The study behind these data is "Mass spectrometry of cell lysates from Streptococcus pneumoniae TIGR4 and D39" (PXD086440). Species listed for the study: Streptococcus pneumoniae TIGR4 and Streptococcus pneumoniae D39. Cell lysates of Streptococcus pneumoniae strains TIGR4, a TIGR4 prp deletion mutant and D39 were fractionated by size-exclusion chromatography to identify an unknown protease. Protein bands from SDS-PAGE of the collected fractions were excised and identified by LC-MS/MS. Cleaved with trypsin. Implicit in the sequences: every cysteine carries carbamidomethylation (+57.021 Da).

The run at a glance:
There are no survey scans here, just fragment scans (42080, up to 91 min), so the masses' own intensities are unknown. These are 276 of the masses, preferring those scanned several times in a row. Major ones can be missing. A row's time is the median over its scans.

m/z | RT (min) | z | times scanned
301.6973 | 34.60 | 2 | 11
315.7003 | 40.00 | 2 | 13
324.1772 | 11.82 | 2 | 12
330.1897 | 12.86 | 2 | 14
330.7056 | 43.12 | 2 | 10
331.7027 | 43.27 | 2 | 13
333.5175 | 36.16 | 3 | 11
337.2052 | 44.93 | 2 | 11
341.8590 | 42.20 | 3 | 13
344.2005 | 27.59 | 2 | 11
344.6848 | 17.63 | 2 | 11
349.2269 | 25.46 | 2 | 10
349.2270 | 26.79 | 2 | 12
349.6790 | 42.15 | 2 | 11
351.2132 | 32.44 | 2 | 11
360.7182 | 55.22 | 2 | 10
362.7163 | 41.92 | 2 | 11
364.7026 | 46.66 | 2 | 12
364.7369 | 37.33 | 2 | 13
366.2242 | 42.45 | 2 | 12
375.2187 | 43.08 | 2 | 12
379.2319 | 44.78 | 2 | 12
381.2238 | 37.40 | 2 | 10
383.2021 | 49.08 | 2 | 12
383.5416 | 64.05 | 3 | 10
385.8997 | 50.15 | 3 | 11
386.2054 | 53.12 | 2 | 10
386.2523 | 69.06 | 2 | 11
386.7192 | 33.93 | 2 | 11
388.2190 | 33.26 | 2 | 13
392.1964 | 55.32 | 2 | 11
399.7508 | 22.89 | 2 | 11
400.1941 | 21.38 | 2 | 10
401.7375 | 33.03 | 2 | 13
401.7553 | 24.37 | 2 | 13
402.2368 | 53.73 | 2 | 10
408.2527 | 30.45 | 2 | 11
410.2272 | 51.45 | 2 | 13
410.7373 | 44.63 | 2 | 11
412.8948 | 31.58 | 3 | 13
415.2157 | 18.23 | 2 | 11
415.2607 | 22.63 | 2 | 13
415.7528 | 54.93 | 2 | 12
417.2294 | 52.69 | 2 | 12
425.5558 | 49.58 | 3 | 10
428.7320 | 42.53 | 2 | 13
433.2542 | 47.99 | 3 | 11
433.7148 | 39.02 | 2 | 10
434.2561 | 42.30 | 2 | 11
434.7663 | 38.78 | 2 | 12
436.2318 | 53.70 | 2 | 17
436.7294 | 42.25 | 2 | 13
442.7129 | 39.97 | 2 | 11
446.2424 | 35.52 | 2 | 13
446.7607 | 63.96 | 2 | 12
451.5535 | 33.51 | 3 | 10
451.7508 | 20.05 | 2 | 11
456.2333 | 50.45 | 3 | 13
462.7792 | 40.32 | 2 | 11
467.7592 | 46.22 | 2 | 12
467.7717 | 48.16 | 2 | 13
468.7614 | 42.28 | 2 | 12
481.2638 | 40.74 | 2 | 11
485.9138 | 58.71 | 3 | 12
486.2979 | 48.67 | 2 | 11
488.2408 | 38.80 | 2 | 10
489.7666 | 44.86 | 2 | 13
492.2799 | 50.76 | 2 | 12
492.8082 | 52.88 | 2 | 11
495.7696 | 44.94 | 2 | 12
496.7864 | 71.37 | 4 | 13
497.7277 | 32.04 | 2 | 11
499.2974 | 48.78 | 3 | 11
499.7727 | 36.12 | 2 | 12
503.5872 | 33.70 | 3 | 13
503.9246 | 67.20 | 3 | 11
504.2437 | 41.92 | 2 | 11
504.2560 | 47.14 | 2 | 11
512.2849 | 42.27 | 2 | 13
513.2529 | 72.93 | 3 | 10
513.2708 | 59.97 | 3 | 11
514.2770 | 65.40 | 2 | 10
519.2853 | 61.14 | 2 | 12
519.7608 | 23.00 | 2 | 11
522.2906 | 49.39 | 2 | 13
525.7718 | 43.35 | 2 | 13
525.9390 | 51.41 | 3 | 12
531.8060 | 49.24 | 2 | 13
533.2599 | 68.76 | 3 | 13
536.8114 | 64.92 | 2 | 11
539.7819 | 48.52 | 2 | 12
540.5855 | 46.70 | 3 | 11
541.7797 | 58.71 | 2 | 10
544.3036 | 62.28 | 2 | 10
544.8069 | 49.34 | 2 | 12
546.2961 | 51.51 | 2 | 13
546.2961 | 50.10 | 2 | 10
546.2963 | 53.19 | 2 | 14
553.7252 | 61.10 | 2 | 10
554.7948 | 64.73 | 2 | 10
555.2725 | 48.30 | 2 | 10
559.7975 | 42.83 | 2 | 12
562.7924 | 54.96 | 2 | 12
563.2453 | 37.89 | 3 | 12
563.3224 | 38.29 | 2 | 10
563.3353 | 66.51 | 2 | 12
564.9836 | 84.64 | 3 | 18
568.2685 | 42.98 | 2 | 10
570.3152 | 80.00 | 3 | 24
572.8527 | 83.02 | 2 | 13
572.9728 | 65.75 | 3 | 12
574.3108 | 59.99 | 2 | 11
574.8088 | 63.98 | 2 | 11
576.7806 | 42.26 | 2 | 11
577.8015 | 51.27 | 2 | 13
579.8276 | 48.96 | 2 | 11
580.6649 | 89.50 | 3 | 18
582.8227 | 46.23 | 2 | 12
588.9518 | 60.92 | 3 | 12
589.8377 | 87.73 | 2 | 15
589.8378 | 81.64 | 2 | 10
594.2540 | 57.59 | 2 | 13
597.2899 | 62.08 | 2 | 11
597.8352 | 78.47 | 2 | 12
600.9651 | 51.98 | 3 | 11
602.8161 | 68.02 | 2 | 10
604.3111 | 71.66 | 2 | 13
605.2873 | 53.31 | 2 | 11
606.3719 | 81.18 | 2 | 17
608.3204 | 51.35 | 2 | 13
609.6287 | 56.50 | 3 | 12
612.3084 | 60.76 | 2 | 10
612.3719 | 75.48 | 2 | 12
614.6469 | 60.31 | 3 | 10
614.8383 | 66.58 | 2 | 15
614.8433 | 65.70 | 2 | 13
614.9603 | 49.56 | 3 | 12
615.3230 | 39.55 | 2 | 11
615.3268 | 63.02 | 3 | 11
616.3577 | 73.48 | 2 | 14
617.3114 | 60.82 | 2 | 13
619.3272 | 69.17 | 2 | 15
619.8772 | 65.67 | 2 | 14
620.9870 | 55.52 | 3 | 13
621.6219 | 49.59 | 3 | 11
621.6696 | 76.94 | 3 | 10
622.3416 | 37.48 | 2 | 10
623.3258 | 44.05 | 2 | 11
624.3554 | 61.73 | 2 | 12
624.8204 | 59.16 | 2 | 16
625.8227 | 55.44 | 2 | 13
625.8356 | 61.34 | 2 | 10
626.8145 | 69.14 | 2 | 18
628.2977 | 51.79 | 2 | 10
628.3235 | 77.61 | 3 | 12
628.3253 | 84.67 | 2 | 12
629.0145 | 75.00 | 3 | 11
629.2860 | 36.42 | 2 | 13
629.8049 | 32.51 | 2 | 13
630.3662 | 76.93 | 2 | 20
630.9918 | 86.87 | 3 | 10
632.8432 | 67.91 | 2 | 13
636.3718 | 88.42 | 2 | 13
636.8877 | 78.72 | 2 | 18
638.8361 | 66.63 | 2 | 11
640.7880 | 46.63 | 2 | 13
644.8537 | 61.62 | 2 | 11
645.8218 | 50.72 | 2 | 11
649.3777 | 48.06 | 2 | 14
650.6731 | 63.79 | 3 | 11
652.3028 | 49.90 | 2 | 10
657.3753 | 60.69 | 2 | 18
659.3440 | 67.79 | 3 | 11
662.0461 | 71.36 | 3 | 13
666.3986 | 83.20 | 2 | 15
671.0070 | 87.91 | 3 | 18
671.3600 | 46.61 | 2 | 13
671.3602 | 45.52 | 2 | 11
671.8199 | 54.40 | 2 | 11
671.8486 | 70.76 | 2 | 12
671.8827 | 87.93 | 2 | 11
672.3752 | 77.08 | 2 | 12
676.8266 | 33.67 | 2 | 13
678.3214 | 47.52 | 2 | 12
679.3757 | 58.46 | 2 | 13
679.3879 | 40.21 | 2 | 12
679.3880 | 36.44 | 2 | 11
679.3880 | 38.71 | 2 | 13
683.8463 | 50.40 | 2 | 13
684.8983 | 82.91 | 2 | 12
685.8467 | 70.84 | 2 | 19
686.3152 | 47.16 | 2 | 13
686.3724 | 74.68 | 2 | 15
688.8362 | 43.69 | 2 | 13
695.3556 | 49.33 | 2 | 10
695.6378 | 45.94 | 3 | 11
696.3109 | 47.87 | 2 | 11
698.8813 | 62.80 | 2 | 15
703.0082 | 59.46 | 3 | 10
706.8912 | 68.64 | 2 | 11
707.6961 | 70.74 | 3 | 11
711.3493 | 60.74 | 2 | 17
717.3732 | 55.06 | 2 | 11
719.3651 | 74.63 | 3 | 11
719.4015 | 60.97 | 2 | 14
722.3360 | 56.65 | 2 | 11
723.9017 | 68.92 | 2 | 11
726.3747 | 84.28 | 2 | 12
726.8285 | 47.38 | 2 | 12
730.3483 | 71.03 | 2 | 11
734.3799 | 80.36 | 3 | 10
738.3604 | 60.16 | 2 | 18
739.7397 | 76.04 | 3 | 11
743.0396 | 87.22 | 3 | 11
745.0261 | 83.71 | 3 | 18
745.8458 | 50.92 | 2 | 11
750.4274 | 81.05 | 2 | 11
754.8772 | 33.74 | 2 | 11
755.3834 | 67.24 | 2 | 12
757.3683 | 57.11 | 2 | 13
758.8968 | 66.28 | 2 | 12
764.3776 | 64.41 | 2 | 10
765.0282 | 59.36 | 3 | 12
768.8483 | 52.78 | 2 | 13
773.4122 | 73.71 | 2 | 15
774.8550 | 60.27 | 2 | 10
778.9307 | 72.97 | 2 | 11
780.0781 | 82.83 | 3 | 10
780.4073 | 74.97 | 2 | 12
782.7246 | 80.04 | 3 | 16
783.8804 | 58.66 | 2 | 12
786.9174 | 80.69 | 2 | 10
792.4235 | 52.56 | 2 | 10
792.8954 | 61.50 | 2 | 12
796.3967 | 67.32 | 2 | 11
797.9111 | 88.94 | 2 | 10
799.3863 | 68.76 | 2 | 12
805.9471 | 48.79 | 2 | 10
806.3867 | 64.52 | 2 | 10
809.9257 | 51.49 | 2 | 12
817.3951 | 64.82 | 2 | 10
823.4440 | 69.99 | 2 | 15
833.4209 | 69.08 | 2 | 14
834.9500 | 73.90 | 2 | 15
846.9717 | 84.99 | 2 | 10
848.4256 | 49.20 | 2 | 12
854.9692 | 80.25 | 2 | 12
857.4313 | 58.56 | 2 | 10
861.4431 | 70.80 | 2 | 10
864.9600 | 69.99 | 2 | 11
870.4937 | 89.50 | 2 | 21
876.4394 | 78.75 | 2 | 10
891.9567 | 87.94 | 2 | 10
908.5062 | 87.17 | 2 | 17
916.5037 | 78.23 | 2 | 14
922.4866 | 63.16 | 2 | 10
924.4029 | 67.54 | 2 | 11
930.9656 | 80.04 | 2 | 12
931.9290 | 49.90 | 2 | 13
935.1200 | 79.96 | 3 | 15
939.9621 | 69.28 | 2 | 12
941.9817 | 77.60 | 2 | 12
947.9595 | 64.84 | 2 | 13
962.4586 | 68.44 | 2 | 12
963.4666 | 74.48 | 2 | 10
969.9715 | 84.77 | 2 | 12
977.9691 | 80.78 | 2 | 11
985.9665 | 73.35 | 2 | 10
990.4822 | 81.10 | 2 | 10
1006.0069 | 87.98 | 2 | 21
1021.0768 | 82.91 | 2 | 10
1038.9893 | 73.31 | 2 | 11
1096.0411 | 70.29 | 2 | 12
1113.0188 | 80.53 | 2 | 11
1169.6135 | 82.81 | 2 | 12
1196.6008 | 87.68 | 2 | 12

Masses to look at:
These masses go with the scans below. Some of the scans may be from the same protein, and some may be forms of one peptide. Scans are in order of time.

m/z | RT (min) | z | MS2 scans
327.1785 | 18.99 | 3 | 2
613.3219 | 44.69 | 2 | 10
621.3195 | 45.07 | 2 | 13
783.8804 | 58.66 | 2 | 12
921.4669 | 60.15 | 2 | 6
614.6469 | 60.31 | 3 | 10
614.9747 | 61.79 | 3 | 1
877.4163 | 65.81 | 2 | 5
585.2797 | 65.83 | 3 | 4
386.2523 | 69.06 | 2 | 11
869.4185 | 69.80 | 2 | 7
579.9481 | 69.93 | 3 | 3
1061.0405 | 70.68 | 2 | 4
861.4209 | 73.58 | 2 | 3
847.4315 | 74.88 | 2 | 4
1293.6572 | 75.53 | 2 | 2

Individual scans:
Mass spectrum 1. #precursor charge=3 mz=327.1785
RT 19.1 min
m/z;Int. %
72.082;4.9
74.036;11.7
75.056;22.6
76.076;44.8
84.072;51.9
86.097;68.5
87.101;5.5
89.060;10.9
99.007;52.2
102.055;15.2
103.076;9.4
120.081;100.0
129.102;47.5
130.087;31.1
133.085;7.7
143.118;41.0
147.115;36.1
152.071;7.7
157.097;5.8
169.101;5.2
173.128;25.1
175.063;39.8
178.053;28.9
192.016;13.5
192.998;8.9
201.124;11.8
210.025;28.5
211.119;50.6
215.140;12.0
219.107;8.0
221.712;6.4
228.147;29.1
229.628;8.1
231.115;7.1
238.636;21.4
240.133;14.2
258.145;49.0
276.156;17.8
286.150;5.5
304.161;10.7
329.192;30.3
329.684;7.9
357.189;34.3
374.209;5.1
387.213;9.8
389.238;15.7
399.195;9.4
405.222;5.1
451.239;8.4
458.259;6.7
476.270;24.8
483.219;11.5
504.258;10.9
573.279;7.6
First choice: AREFSLEK, 0.99
Identified fragments: y1 147.115, y2 276.156, y3 389.238, y4 476.270, y4 2+ 238.636, b2 228.147, b3 357.189, b4 504.258, y1-H2O 129.102, y1-NH3 130.087, y2-H2O 258.145, y4-H2O 458.259, b2-NH3 211.119, b5-H2O 573.279, a3 329.192, SL-CO internal 173.128, SL internal 201.124, RE internal 286.150, imm. L/I 86.097, imm. E 102.055, imm. F 120.081, imm. L/I isotope 87.101

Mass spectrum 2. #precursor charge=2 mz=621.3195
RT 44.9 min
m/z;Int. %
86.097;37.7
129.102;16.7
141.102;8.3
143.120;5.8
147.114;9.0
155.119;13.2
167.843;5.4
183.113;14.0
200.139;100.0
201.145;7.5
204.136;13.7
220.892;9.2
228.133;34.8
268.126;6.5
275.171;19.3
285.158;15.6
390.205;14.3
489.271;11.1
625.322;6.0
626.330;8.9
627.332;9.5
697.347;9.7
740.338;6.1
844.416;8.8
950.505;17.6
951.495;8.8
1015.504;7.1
First choice: NIGIM[Oxidation]AHVDAGK, 0.99
Identified fragments: y1 147.114, y2 204.136, y3 275.171, y4 390.205, y5 489.271, y6 626.330, y8 844.416, b2 228.133, b3 285.158, y1-H2O 129.102, b3-NH3 268.126, a2 200.139, imm. L/I 86.097

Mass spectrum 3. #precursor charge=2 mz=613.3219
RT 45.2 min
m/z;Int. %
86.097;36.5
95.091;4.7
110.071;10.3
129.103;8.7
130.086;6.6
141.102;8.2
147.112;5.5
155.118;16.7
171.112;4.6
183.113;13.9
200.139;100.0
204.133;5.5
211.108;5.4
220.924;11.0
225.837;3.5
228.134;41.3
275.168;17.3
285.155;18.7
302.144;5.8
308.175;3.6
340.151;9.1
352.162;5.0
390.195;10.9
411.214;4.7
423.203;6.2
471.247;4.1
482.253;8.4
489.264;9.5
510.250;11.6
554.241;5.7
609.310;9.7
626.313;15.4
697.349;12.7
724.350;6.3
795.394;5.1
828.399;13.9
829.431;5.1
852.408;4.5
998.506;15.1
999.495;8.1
Compared with scan 2, the neutral mass is about 16.00 Da lighter. The peaks in common include that scan's b2, b3, y1, y2, y3, y4 and y5.
First choice: NIGIMAHVDAGK, 0.99
Identified fragments: y1 147.112, y2 204.133, y3 275.168, y4 390.195, y5 489.264, y6 626.313, y7 697.349, y8 828.399, y9 2+ 471.247, y10 998.506, b2 228.134, b3 285.155, y1-H2O 129.103, y1-NH3 130.086, y6-NH3 609.310, b2-NH3 211.108, a2 200.139, IG internal 171.112, HVD internal 352.162, imm. L/I 86.097, imm. H 110.071

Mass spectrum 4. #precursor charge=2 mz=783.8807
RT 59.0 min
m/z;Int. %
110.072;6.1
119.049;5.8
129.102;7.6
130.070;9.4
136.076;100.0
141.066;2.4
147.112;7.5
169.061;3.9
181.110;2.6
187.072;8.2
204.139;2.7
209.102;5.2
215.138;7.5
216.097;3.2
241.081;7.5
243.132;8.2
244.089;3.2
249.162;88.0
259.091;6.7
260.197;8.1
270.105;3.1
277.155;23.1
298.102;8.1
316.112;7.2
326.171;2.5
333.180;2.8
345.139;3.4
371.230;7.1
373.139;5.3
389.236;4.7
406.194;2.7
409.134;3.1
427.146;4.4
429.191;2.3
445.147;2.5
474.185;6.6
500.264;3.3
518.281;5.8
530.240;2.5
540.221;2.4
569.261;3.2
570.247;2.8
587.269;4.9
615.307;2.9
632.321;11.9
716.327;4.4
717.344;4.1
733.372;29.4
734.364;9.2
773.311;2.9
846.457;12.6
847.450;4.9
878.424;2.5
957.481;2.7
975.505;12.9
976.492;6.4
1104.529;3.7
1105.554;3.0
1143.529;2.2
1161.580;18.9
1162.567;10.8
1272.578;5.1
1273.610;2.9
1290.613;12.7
First choice: YLEGEEITNEELK, 0.99
Identified fragments: y1 147.112, y2 260.197, y3 389.236, y4 518.281, y5 632.321, y6 733.372, y7 846.457, y8 975.505, y9 1104.529, y10 1161.580, y11 1290.613, b2 277.155, b3 406.194, y1-H2O 129.102, y3-H2O 371.230, y4-H2O 500.264, y5-NH3 615.307, y8-H2O 957.481, y11-H2O 1272.578, a2 249.162, EG-H2O internal 169.061, EG internal 187.072, IT internal 215.138, TN internal 216.097, EE-H2O internal 241.081, LE internal 243.132, EE internal 259.091, EGE-H2O internal 298.102, EGE internal 316.112, TNE internal 345.139, TNEE internal 474.185, imm. Y 136.076

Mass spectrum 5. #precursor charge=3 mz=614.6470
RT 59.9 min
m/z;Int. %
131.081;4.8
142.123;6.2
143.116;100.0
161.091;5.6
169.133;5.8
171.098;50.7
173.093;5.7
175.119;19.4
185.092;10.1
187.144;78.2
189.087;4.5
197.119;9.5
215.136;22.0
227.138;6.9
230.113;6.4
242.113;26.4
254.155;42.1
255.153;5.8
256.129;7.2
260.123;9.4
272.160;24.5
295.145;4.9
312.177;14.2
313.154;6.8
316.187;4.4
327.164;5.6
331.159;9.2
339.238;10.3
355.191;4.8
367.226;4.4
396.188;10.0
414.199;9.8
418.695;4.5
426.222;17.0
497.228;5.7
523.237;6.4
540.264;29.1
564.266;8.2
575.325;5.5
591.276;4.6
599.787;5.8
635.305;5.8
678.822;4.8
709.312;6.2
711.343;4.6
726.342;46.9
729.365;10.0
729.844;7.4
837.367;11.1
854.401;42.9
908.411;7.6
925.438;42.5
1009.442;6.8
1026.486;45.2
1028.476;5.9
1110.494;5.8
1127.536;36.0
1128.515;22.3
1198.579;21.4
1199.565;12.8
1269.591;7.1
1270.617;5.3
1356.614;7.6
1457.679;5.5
First choice: GITITSAATTAQWNNHR, 0.99
Identified fragments: y1 175.119, y2 312.177, y3 426.222, y4 540.264, y5 726.342, y6 854.401, y7 925.438, y8 1026.486, y9 1127.536, y9 2+ 564.266, y10 1198.579, y10 2+ 599.787, y11 1269.591, y11 2+ 635.305, y12 2+ 678.822, y13 1457.679, b3 272.160, y4-NH3 523.237, y5-NH3 709.312, y6-NH3 837.367, y7-NH3 908.411, y9-NH3 1110.494, y10-NH3 2+ 591.276, a2 143.116, TS-CO internal 161.091, AT internal 173.093, TS internal 189.087, SAA internal 230.113, TSA-H2O internal 242.113, TSA internal 260.123, TIT internal 316.187, TSAA internal 331.159

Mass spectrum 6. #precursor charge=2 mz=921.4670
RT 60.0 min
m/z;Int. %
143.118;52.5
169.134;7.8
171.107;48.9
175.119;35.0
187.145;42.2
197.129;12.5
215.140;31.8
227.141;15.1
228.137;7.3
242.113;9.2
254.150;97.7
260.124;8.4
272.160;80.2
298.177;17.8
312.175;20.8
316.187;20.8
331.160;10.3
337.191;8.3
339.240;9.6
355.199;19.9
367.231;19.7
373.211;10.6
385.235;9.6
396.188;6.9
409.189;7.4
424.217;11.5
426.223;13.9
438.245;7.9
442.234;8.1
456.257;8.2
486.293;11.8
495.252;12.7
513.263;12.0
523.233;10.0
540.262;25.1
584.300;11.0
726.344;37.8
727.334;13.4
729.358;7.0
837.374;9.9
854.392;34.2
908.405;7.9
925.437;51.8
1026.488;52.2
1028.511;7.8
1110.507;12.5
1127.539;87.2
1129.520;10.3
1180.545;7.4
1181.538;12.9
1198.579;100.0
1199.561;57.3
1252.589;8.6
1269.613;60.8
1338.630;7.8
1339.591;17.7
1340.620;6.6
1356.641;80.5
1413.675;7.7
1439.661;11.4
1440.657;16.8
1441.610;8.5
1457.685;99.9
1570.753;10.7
The same neutral mass as scan 5, at another charge and at about the same time. The peaks in common include scan 5's y5, y6, y7, y8, y9, y10, y11 and y13.
First choice: GITITSAATTAQWNNHR, 0.99
Identified fragments: y1 175.119, y2 312.175, y3 426.223, y4 540.262, y5 726.344, y6 854.392, y7 925.437, y8 1026.488, y9 1127.539, y10 1198.579, y11 1269.613, y12 1356.641, y13 1457.685, y13 2+ 729.358, y14 1570.753, b3 272.160, b5 486.293, y3-NH3 409.189, y4-NH3 523.233, y6-NH3 837.374, y7-NH3 908.405, y9-NH3 1110.507, y10-H2O 1180.545, y10-NH3 1181.538, y11-NH3 1252.589, y12-H2O 1338.630, y12-NH3 1339.591, y13-H2O 1439.661, y13-NH3 1440.657, b3-H2O 254.150, b4-H2O 367.231, a2 143.118, IT-CO internal 187.145, IT-H2O internal 197.129, IT internal 215.140, TSA-H2O internal 242.113, TSA internal 260.124, TIT-H2O internal 298.177, TIT internal 316.187, TSAA internal 331.160, ITSA internal 373.211

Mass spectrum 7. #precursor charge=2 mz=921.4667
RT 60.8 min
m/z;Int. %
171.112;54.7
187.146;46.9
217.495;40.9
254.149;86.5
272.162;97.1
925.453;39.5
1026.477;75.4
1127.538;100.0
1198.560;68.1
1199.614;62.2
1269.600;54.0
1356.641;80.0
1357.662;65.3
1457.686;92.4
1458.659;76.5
Same neutral mass as scan 5, in a different charge state. Shared peaks include scan 5's b3, y7, y8, y9, y10, y11 and y13.
First choice: GITITSAATTAQWNNHR, 0.99
Identified fragments: y7 925.453, y8 1026.477, y9 1127.538, y10 1198.560, y11 1269.600, y12 1356.641, y13 1457.686, b2 171.112, b3 272.162, b3-H2O 254.149

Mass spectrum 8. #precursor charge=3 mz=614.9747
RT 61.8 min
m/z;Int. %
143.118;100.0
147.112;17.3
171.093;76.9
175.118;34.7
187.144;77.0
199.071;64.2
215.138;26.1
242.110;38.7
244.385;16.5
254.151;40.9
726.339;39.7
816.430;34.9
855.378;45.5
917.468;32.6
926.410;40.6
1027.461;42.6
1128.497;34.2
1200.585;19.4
Compared with scan 6, this peptide measures about 0.98 Da heavier. Shared peaks include that scan's y1 and y5. Moved by the same mass: that scan's y6 to 855.378, y7 to 926.410, y8 to 1027.461, y9 to 1128.497.
First choice: GITITSAATTAQ[Deamidated]WNNHR, 0.85
Identified fragments: y1 175.118, y5 726.339, y6 855.378, y7 926.410, y8 1027.461, y9 1128.497, b9 816.430, b10 917.468, b3-H2O 254.151, a2 143.118, IT-CO internal 187.144, IT internal 215.138

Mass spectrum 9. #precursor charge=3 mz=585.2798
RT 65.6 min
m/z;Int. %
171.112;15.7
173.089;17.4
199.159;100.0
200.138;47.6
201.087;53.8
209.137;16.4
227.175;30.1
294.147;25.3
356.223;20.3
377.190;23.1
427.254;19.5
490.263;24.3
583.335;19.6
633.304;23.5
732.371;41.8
First choice: LIEAVAETDEELM[Oxidation]M[Oxidation]K, 0.90
Identified fragments: y2 294.147, b2 227.175, b3 356.223, b4 427.254

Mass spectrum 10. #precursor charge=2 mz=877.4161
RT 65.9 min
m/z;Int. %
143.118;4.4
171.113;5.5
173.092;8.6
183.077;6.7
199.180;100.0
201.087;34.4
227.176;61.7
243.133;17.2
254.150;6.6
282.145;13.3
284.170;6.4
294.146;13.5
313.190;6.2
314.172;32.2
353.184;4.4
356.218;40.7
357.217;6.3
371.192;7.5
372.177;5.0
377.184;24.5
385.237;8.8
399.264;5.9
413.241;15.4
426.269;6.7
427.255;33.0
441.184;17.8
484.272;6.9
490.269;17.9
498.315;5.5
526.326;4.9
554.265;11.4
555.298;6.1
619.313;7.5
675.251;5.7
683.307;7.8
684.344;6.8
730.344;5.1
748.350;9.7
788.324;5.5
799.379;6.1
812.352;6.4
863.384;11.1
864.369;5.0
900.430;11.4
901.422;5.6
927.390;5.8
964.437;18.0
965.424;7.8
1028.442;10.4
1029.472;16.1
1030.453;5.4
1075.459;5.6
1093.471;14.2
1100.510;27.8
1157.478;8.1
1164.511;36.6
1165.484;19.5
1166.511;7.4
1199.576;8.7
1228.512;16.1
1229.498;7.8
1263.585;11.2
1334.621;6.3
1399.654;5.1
Same neutral mass as scan 9, in a different charge state and at about the same time. The peaks in common include scan 9's b2, b3, b4 and y2.
First choice: LIEAVAETDEELM[Oxidation]M[Oxidation]K, 0.99
Identified fragments: y2 294.146, y3 441.184, y4 554.265, y5 683.307, y6 812.352, y7 927.390, y8 1028.442, y9 1157.478, y10 1228.512, b2 227.176, b3 356.218, b4 427.255, b5 526.326, y3-CH4SO 377.184, y4-CH4SO 490.269, y5-CH4SO 619.313, y6-CH4SO 748.350, y7-CH4SO 863.384, y8-CH4SO 964.437, y9-CH4SO 1093.471, y10-CH4SO 1164.511, y11-CH4SO 1263.585, y12-CH4SO 1334.621, a2 199.180, a4 399.264, IEA internal 314.172, EAVA internal 371.192, EEL internal 372.177, IEAV internal 413.241

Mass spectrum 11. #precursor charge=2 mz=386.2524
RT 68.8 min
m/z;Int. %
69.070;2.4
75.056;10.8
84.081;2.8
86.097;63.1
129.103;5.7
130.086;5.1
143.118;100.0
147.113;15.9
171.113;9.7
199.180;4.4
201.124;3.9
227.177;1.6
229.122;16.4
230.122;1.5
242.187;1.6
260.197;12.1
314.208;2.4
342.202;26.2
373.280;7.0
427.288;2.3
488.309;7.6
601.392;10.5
First choice: GIIDLIK, 0.90
Identified fragments: y1 147.113, y2 260.197, y3 373.280, y4 488.309, y5 601.392, b2 171.113, y1-H2O 129.103, y1-NH3 130.086, y2-H2O 242.187, a2 143.118, II-CO internal 199.180, II internal 227.177, IID internal 342.202, imm. K-NH3 84.081, imm. L/I 86.097

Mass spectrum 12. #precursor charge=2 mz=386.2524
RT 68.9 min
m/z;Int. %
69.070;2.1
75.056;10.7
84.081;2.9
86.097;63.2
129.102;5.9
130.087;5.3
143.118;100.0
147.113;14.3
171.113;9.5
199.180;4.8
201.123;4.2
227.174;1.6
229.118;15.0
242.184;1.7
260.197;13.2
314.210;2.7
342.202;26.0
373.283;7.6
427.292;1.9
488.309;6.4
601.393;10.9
Same precursor as scan 11 and at about the same time. Recurring here: scan 11's b2, y1, y2, y3, y4 and y5.
First choice: GIIDLIK, 0.90
Identified fragments: y1 147.113, y2 260.197, y3 373.283, y4 488.309, y5 601.393, b2 171.113, y1-H2O 129.102, y1-NH3 130.087, y2-H2O 242.184, a2 143.118, II-CO internal 199.180, ID-CO internal 201.123, II internal 227.174, ID internal 229.118, IID internal 342.202, imm. K-NH3 84.081, imm. L/I 86.097

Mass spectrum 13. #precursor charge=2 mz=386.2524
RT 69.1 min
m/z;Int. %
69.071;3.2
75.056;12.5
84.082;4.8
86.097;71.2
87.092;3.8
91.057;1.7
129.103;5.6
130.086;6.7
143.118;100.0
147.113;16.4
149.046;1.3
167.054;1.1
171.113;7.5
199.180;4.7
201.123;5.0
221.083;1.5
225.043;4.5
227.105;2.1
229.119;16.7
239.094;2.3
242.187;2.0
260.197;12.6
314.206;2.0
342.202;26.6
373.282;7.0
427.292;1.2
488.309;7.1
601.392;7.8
Same precursor as scan 11 and at about the same time. The peaks in common include scan 11's b2, y1, y2, y3, y4 and y5.
First choice: GIIDLIK, 0.90
Identified fragments: y1 147.113, y2 260.197, y3 373.282, y4 488.309, y5 601.392, b2 171.113, y1-H2O 129.103, y1-NH3 130.086, y2-H2O 242.187, a2 143.118, ID-CO internal 201.123, ID internal 229.119, IID internal 342.202, imm. K-NH3 84.082, imm. L/I 86.097

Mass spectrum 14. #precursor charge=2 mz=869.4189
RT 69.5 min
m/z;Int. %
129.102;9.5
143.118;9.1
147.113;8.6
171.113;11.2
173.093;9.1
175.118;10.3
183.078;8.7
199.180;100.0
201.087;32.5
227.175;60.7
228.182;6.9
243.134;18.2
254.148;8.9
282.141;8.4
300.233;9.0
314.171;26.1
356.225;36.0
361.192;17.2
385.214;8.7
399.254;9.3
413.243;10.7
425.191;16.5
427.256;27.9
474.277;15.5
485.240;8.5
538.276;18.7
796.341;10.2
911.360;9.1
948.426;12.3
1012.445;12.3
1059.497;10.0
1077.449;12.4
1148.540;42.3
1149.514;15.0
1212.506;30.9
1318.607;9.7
Against scan 10, the neutral mass is about 15.99 Da lighter. Shared peaks include that scan's b2 and b4. Moved by the same mass: scan 10's y3 to 425.191, y4 to 538.276, y8 to 1012.445, y10 to 1212.506.
First choice: LIEAVAETDEELMM[Oxidation]K, 0.55; else LIEAVAETDEELM[Oxidation]MK, 0.45
Same sequence; the site is what is uncertain.
Identified fragments (best match): y1 147.113, y3 425.191, y4 538.276, y8 1012.445, y10 1212.506, b2 227.175, b4 427.256, y1-H2O 129.102, y3-CH4SO 361.192, y4-CH4SO 474.277, a2 199.180, AV-CO internal 143.118, AV internal 171.113, EA-CO internal 173.093, EA-H2O internal 183.078, EA internal 201.087, IE internal 243.134, IEA internal 314.171, IEAV internal 413.243

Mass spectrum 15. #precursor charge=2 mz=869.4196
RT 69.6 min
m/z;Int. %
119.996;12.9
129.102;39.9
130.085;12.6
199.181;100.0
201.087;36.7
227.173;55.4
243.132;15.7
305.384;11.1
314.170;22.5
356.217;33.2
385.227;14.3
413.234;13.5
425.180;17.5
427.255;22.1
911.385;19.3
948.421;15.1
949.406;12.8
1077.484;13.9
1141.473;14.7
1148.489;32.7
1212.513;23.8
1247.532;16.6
Against scan 9, the neutral mass is about 15.99 Da lighter. The peaks in common include scan 9's b2, b3 and b4.
First choice: LIEAVAETDEELMM[Oxidation]K, 0.60; else LIEAVAETDEELM[Oxidation]MK, 0.40
Same sequence; the site is what is uncertain.
Identified fragments (best match): y7 911.385, y9 1141.473, y10 1212.513, b2 227.173, b3 356.217, b4 427.255, y1-H2O 129.102, y1-NH3 130.085, a2 199.181, EA internal 201.087, IE internal 243.132, IEA internal 314.170

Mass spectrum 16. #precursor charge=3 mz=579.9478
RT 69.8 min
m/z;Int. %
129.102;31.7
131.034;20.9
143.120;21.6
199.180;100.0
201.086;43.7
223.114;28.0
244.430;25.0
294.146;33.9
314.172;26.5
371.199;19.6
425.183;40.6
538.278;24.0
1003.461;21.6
Against scan 10, this peptide measures about 16.00 Da lighter. The peaks in common include scan 10's y2. Moved by the same mass: that scan's y3 to 425.183, y4 to 538.278.
First choice: LIEAVAETDEELMM[Oxidation]K, 0.55; else LIEAVAETDEELM[Oxidation]MK, 0.05
Same sequence; the site is what is uncertain.
Identified fragments (best match): y2 294.146, y3 425.183, y4 538.278, y1-H2O 129.102, a2 199.180, EA internal 201.086, IEA internal 314.172

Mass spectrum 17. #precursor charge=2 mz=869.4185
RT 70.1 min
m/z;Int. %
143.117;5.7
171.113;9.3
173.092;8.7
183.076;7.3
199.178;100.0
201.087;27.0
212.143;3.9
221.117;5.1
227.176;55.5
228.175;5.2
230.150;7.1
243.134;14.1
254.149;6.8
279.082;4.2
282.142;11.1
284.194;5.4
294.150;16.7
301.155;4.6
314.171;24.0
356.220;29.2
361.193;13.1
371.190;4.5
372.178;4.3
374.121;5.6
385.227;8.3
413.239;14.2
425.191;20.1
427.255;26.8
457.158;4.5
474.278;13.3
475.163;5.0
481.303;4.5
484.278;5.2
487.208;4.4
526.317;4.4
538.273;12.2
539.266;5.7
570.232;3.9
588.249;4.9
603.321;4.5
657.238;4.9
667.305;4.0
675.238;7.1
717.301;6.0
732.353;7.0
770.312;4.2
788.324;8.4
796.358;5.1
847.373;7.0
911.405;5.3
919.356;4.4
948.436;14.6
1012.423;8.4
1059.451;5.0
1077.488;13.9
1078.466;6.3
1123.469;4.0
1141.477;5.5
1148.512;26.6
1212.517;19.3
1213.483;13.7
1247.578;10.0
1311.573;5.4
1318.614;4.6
Compared with scan 9, this peptide measures about 16.00 Da lighter. Shared peaks include that scan's b2, b3, b4 and y2.
First choice: LIEAVAETDEELMM[Oxidation]K, 0.95
Identified fragments: y2 294.150, y3 425.191, y4 538.273, y5 667.305, y6 796.358, y8 1012.423, y9 1141.477, y10 1212.517, y11 1311.573, b2 227.176, b3 356.220, b4 427.255, b5 526.317, y2-CH4SO 230.150, y3-CH4SO 361.193, y4-CH4SO 474.278, y5-CH4SO 603.321, y8-CH4SO 948.436, y9-H2O 1123.469, y10-CH4SO 1148.512, y11-CH4SO 1247.578, y12-CH4SO 1318.614, a2 199.178, AV-CO internal 143.117, AV internal 171.113, EA-CO internal 173.092, EA-H2O internal 183.076, EA internal 201.087, IE internal 243.134, MM[Oxidation] internal 279.082, IEA internal 314.171, EAVA internal 371.190, EEL internal 372.178, DEE internal 374.121, IEAV internal 413.239

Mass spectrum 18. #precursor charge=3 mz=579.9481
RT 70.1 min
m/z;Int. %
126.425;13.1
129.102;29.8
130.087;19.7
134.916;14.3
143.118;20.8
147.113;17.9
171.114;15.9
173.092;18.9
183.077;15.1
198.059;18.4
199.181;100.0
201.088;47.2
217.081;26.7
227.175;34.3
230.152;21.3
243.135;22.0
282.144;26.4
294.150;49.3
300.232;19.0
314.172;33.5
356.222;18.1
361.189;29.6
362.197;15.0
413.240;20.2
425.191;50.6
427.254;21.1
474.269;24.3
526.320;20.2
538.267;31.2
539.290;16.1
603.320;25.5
The same neutral mass as scan 17, at another charge and at about the same time. Recurring here: that scan's b2, b3, b4, b5, y2, y3 and y4.
First choice: LIEAVAETDEELMM[Oxidation]K, 0.90; else LIEAVAETDEELM[Oxidation]MK, 0.10
Same sequence; the site is what is uncertain.
Identified fragments (best match): y1 147.113, y2 294.150, y3 425.191, y4 538.267, b2 227.175, b3 356.222, b4 427.254, b5 526.320, y1-H2O 129.102, y1-NH3 130.087, y2-CH4SO 230.152, y3-CH4SO 361.189, y5-CH4SO 603.320, a2 199.181, AV-CO internal 143.118, AV internal 171.114, EA-CO internal 173.092, EA-H2O internal 183.077, EA internal 201.088, TD internal 217.081, IE internal 243.135, IEA internal 314.172, IEAV internal 413.240

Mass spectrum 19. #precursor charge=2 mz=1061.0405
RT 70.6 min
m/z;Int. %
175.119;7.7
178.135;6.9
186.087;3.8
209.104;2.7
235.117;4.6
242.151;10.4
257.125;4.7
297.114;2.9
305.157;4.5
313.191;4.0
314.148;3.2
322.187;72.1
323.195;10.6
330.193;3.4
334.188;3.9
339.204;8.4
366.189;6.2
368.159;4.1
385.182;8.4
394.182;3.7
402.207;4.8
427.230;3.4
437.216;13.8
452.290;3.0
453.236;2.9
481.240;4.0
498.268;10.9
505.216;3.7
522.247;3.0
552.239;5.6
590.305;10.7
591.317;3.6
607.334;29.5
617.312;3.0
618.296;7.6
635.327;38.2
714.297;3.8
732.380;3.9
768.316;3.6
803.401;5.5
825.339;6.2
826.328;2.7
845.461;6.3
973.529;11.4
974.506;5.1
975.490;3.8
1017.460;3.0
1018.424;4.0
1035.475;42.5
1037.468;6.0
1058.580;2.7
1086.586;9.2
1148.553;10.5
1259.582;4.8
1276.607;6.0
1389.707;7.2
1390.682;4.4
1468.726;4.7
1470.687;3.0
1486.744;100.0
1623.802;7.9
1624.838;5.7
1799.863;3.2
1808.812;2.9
First choice: LQANAHPIQLPIGSEDDFR, 0.99
Identified fragments: y1 175.119, y2 322.187, y3 437.216, y4 552.239, y6 768.316, y7 825.339, y9 1035.475, y10 1148.553, y11 1276.607, y12 1389.707, y13 1486.744, y14 1623.802, b2 242.151, b3 313.191, b4 427.230, b5 498.268, b6 635.327, b7 732.380, b8 845.461, b9 973.529, b10 1086.586, b17 1799.863, y2-NH3 305.157, y9-H2O 1017.460, y11-NH3 1259.582, y13-H2O 1468.726, y14-H2O 2+ 803.401, b5-NH3 481.240, b6-H2O 617.312, b6-NH3 618.296, a6 607.334, AN internal 186.087, AH internal 209.104, HP internal 235.117, ANA internal 257.125, QAN internal 314.148, PIQ internal 339.204, QANA internal 385.182, ANAH internal 394.182, PIQL internal 452.290

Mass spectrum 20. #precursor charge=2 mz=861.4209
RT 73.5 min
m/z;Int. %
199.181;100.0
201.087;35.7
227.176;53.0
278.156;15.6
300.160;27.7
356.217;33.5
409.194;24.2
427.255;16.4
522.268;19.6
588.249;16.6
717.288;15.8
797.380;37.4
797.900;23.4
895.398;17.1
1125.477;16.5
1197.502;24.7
Compared with scan 17, the neutral mass is about 16.00 Da lighter. Shared peaks include scan 17's b2, b3 and b4. Shifted by that mass: that scan's y2 to 278.156, y3 to 409.194, y4 to 522.268, y9 to 1125.477.
First choice: LIEAVAETDEELMMK, 0.99
Identified fragments: y2 278.156, y3 409.194, y4 522.268, y7 895.398, y9 1125.477, b2 227.176, b3 356.217, b4 427.255, a2 199.181, EA internal 201.087

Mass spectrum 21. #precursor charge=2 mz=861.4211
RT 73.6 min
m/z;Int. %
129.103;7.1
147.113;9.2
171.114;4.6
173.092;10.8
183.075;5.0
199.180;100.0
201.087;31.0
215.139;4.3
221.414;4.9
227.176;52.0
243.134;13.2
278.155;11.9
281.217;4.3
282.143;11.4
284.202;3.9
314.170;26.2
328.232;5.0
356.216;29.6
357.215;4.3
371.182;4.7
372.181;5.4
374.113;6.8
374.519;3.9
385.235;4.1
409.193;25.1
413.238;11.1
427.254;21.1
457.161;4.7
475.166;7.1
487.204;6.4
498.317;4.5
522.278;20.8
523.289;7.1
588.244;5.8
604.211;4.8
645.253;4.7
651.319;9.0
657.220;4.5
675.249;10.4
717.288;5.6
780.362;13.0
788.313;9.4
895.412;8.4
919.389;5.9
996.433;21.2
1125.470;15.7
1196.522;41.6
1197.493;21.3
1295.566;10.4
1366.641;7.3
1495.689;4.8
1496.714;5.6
Same precursor as scan 20 and at about the same time. Shared peaks include scan 20's b2, b3, b4, y2, y3, y4 and y9.
First choice: LIEAVAETDEELMMK, 0.99
Identified fragments: y1 147.113, y2 278.155, y3 409.193, y4 522.278, y5 651.319, y6 780.362, y8 996.433, y9 1125.470, y10 1196.522, y11 1295.566, y12 1366.641, y13 1495.689, b2 227.176, b3 356.216, b4 427.254, y1-H2O 129.103, a2 199.180, AV internal 171.114, EA-CO internal 173.092, EA-H2O internal 183.075, EA internal 201.087, IE-CO internal 215.139, IE internal 243.134, IEA internal 314.170, IEAV internal 413.238, ETDE internal 475.166, DEEL internal 487.204

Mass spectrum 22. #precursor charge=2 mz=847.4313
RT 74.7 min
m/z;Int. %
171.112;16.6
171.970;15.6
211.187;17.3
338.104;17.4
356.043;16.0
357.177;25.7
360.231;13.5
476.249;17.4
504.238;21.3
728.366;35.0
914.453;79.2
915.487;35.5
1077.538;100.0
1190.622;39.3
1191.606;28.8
First choice: IGADFLYSVSTLHDR, 0.90
Identified fragments: y6 728.366, y8 914.453, y9 1077.538, y10 1190.622, b2 171.112, b4 357.177, b5 504.238, a5 476.249

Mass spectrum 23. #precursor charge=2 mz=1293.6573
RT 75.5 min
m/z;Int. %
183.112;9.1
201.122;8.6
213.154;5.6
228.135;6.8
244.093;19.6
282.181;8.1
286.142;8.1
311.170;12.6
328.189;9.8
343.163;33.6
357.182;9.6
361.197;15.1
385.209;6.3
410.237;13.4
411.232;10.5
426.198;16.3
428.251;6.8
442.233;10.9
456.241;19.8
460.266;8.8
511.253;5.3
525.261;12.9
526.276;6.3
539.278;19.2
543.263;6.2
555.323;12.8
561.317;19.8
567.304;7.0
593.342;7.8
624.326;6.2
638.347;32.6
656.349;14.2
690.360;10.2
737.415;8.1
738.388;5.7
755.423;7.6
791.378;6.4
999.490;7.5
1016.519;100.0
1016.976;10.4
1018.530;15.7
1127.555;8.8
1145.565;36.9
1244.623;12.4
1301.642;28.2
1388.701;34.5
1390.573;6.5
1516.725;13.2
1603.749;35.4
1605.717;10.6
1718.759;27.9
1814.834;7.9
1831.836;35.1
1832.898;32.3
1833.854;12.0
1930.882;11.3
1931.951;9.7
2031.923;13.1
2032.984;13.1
First choice: VLDGAVTVLDSQSGVEPQTETVWR, 0.99
Identified fragments: y2 361.197, y3 460.266, y4 561.317, y5 690.360, y8 1016.519, y9 1145.565, y10 1244.623, y11 1301.642, y12 1388.701, y13 1516.725, y14 1603.749, b3 328.189, b4 385.209, b5 456.241, b6 555.323, b7 656.349, b8 755.423, y8-NH3 999.490, y9-H2O 1127.555, y16-NH3 1814.834, b7-H2O 638.347, b8-H2O 737.415, a5 428.251, VT-H2O internal 183.112, VT internal 201.122, GAV internal 228.135, DGA internal 244.093, LDG internal 286.142, DGAV internal 343.163

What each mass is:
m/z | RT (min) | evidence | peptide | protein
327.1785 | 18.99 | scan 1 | AREFSLEK | fusA
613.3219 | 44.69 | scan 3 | NIGIMAHVDAGK | fusA
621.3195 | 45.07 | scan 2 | NIGIM[Oxidation]AHVDAGK | fusA
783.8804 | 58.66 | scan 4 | YLEGEEITNEELK | fusA
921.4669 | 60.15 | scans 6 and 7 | GITITSAATTAQWNNHR | fusA
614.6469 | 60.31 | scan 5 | GITITSAATTAQWNNHR | fusA
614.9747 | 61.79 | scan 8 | GITITSAATTAQ[Deamidated]WNNHR | fusA
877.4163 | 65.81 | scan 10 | LIEAVAETDEELM[Oxidation]M[Oxidation]K | fusA
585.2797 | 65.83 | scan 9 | LIEAVAETDEELM[Oxidation]M[Oxidation]K | fusA
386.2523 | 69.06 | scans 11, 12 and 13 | GIIDLIK | fusA
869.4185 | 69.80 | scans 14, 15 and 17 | LIEAVAETDEELMM[Oxidation]K | fusA
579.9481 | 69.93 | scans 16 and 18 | LIEAVAETDEELMM[Oxidation]K (site uncertain) | fusA
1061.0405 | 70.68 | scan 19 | LQANAHPIQLPIGSEDDFR | fusA
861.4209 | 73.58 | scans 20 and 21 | LIEAVAETDEELMMK | fusA
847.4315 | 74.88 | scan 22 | IGADFLYSVSTLHDR | fusA
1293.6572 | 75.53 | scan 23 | VLDGAVTVLDSQSGVEPQTETVWR | fusA

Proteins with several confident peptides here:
- Scans 1, 2, 3, 4, 5, 6, 7, 8, 9, 10, 11, 12, 13, 14, 15, 17, 18, 19, 20, 21, 22 and 23: 9 peptides of Elongation factor G (fusA, Q04MH7). These scans cover residues 2-9, 12-23, 60-76, 98-121, 140-180 and 214-241 of its 693 residues. Scan 16 may belong here too.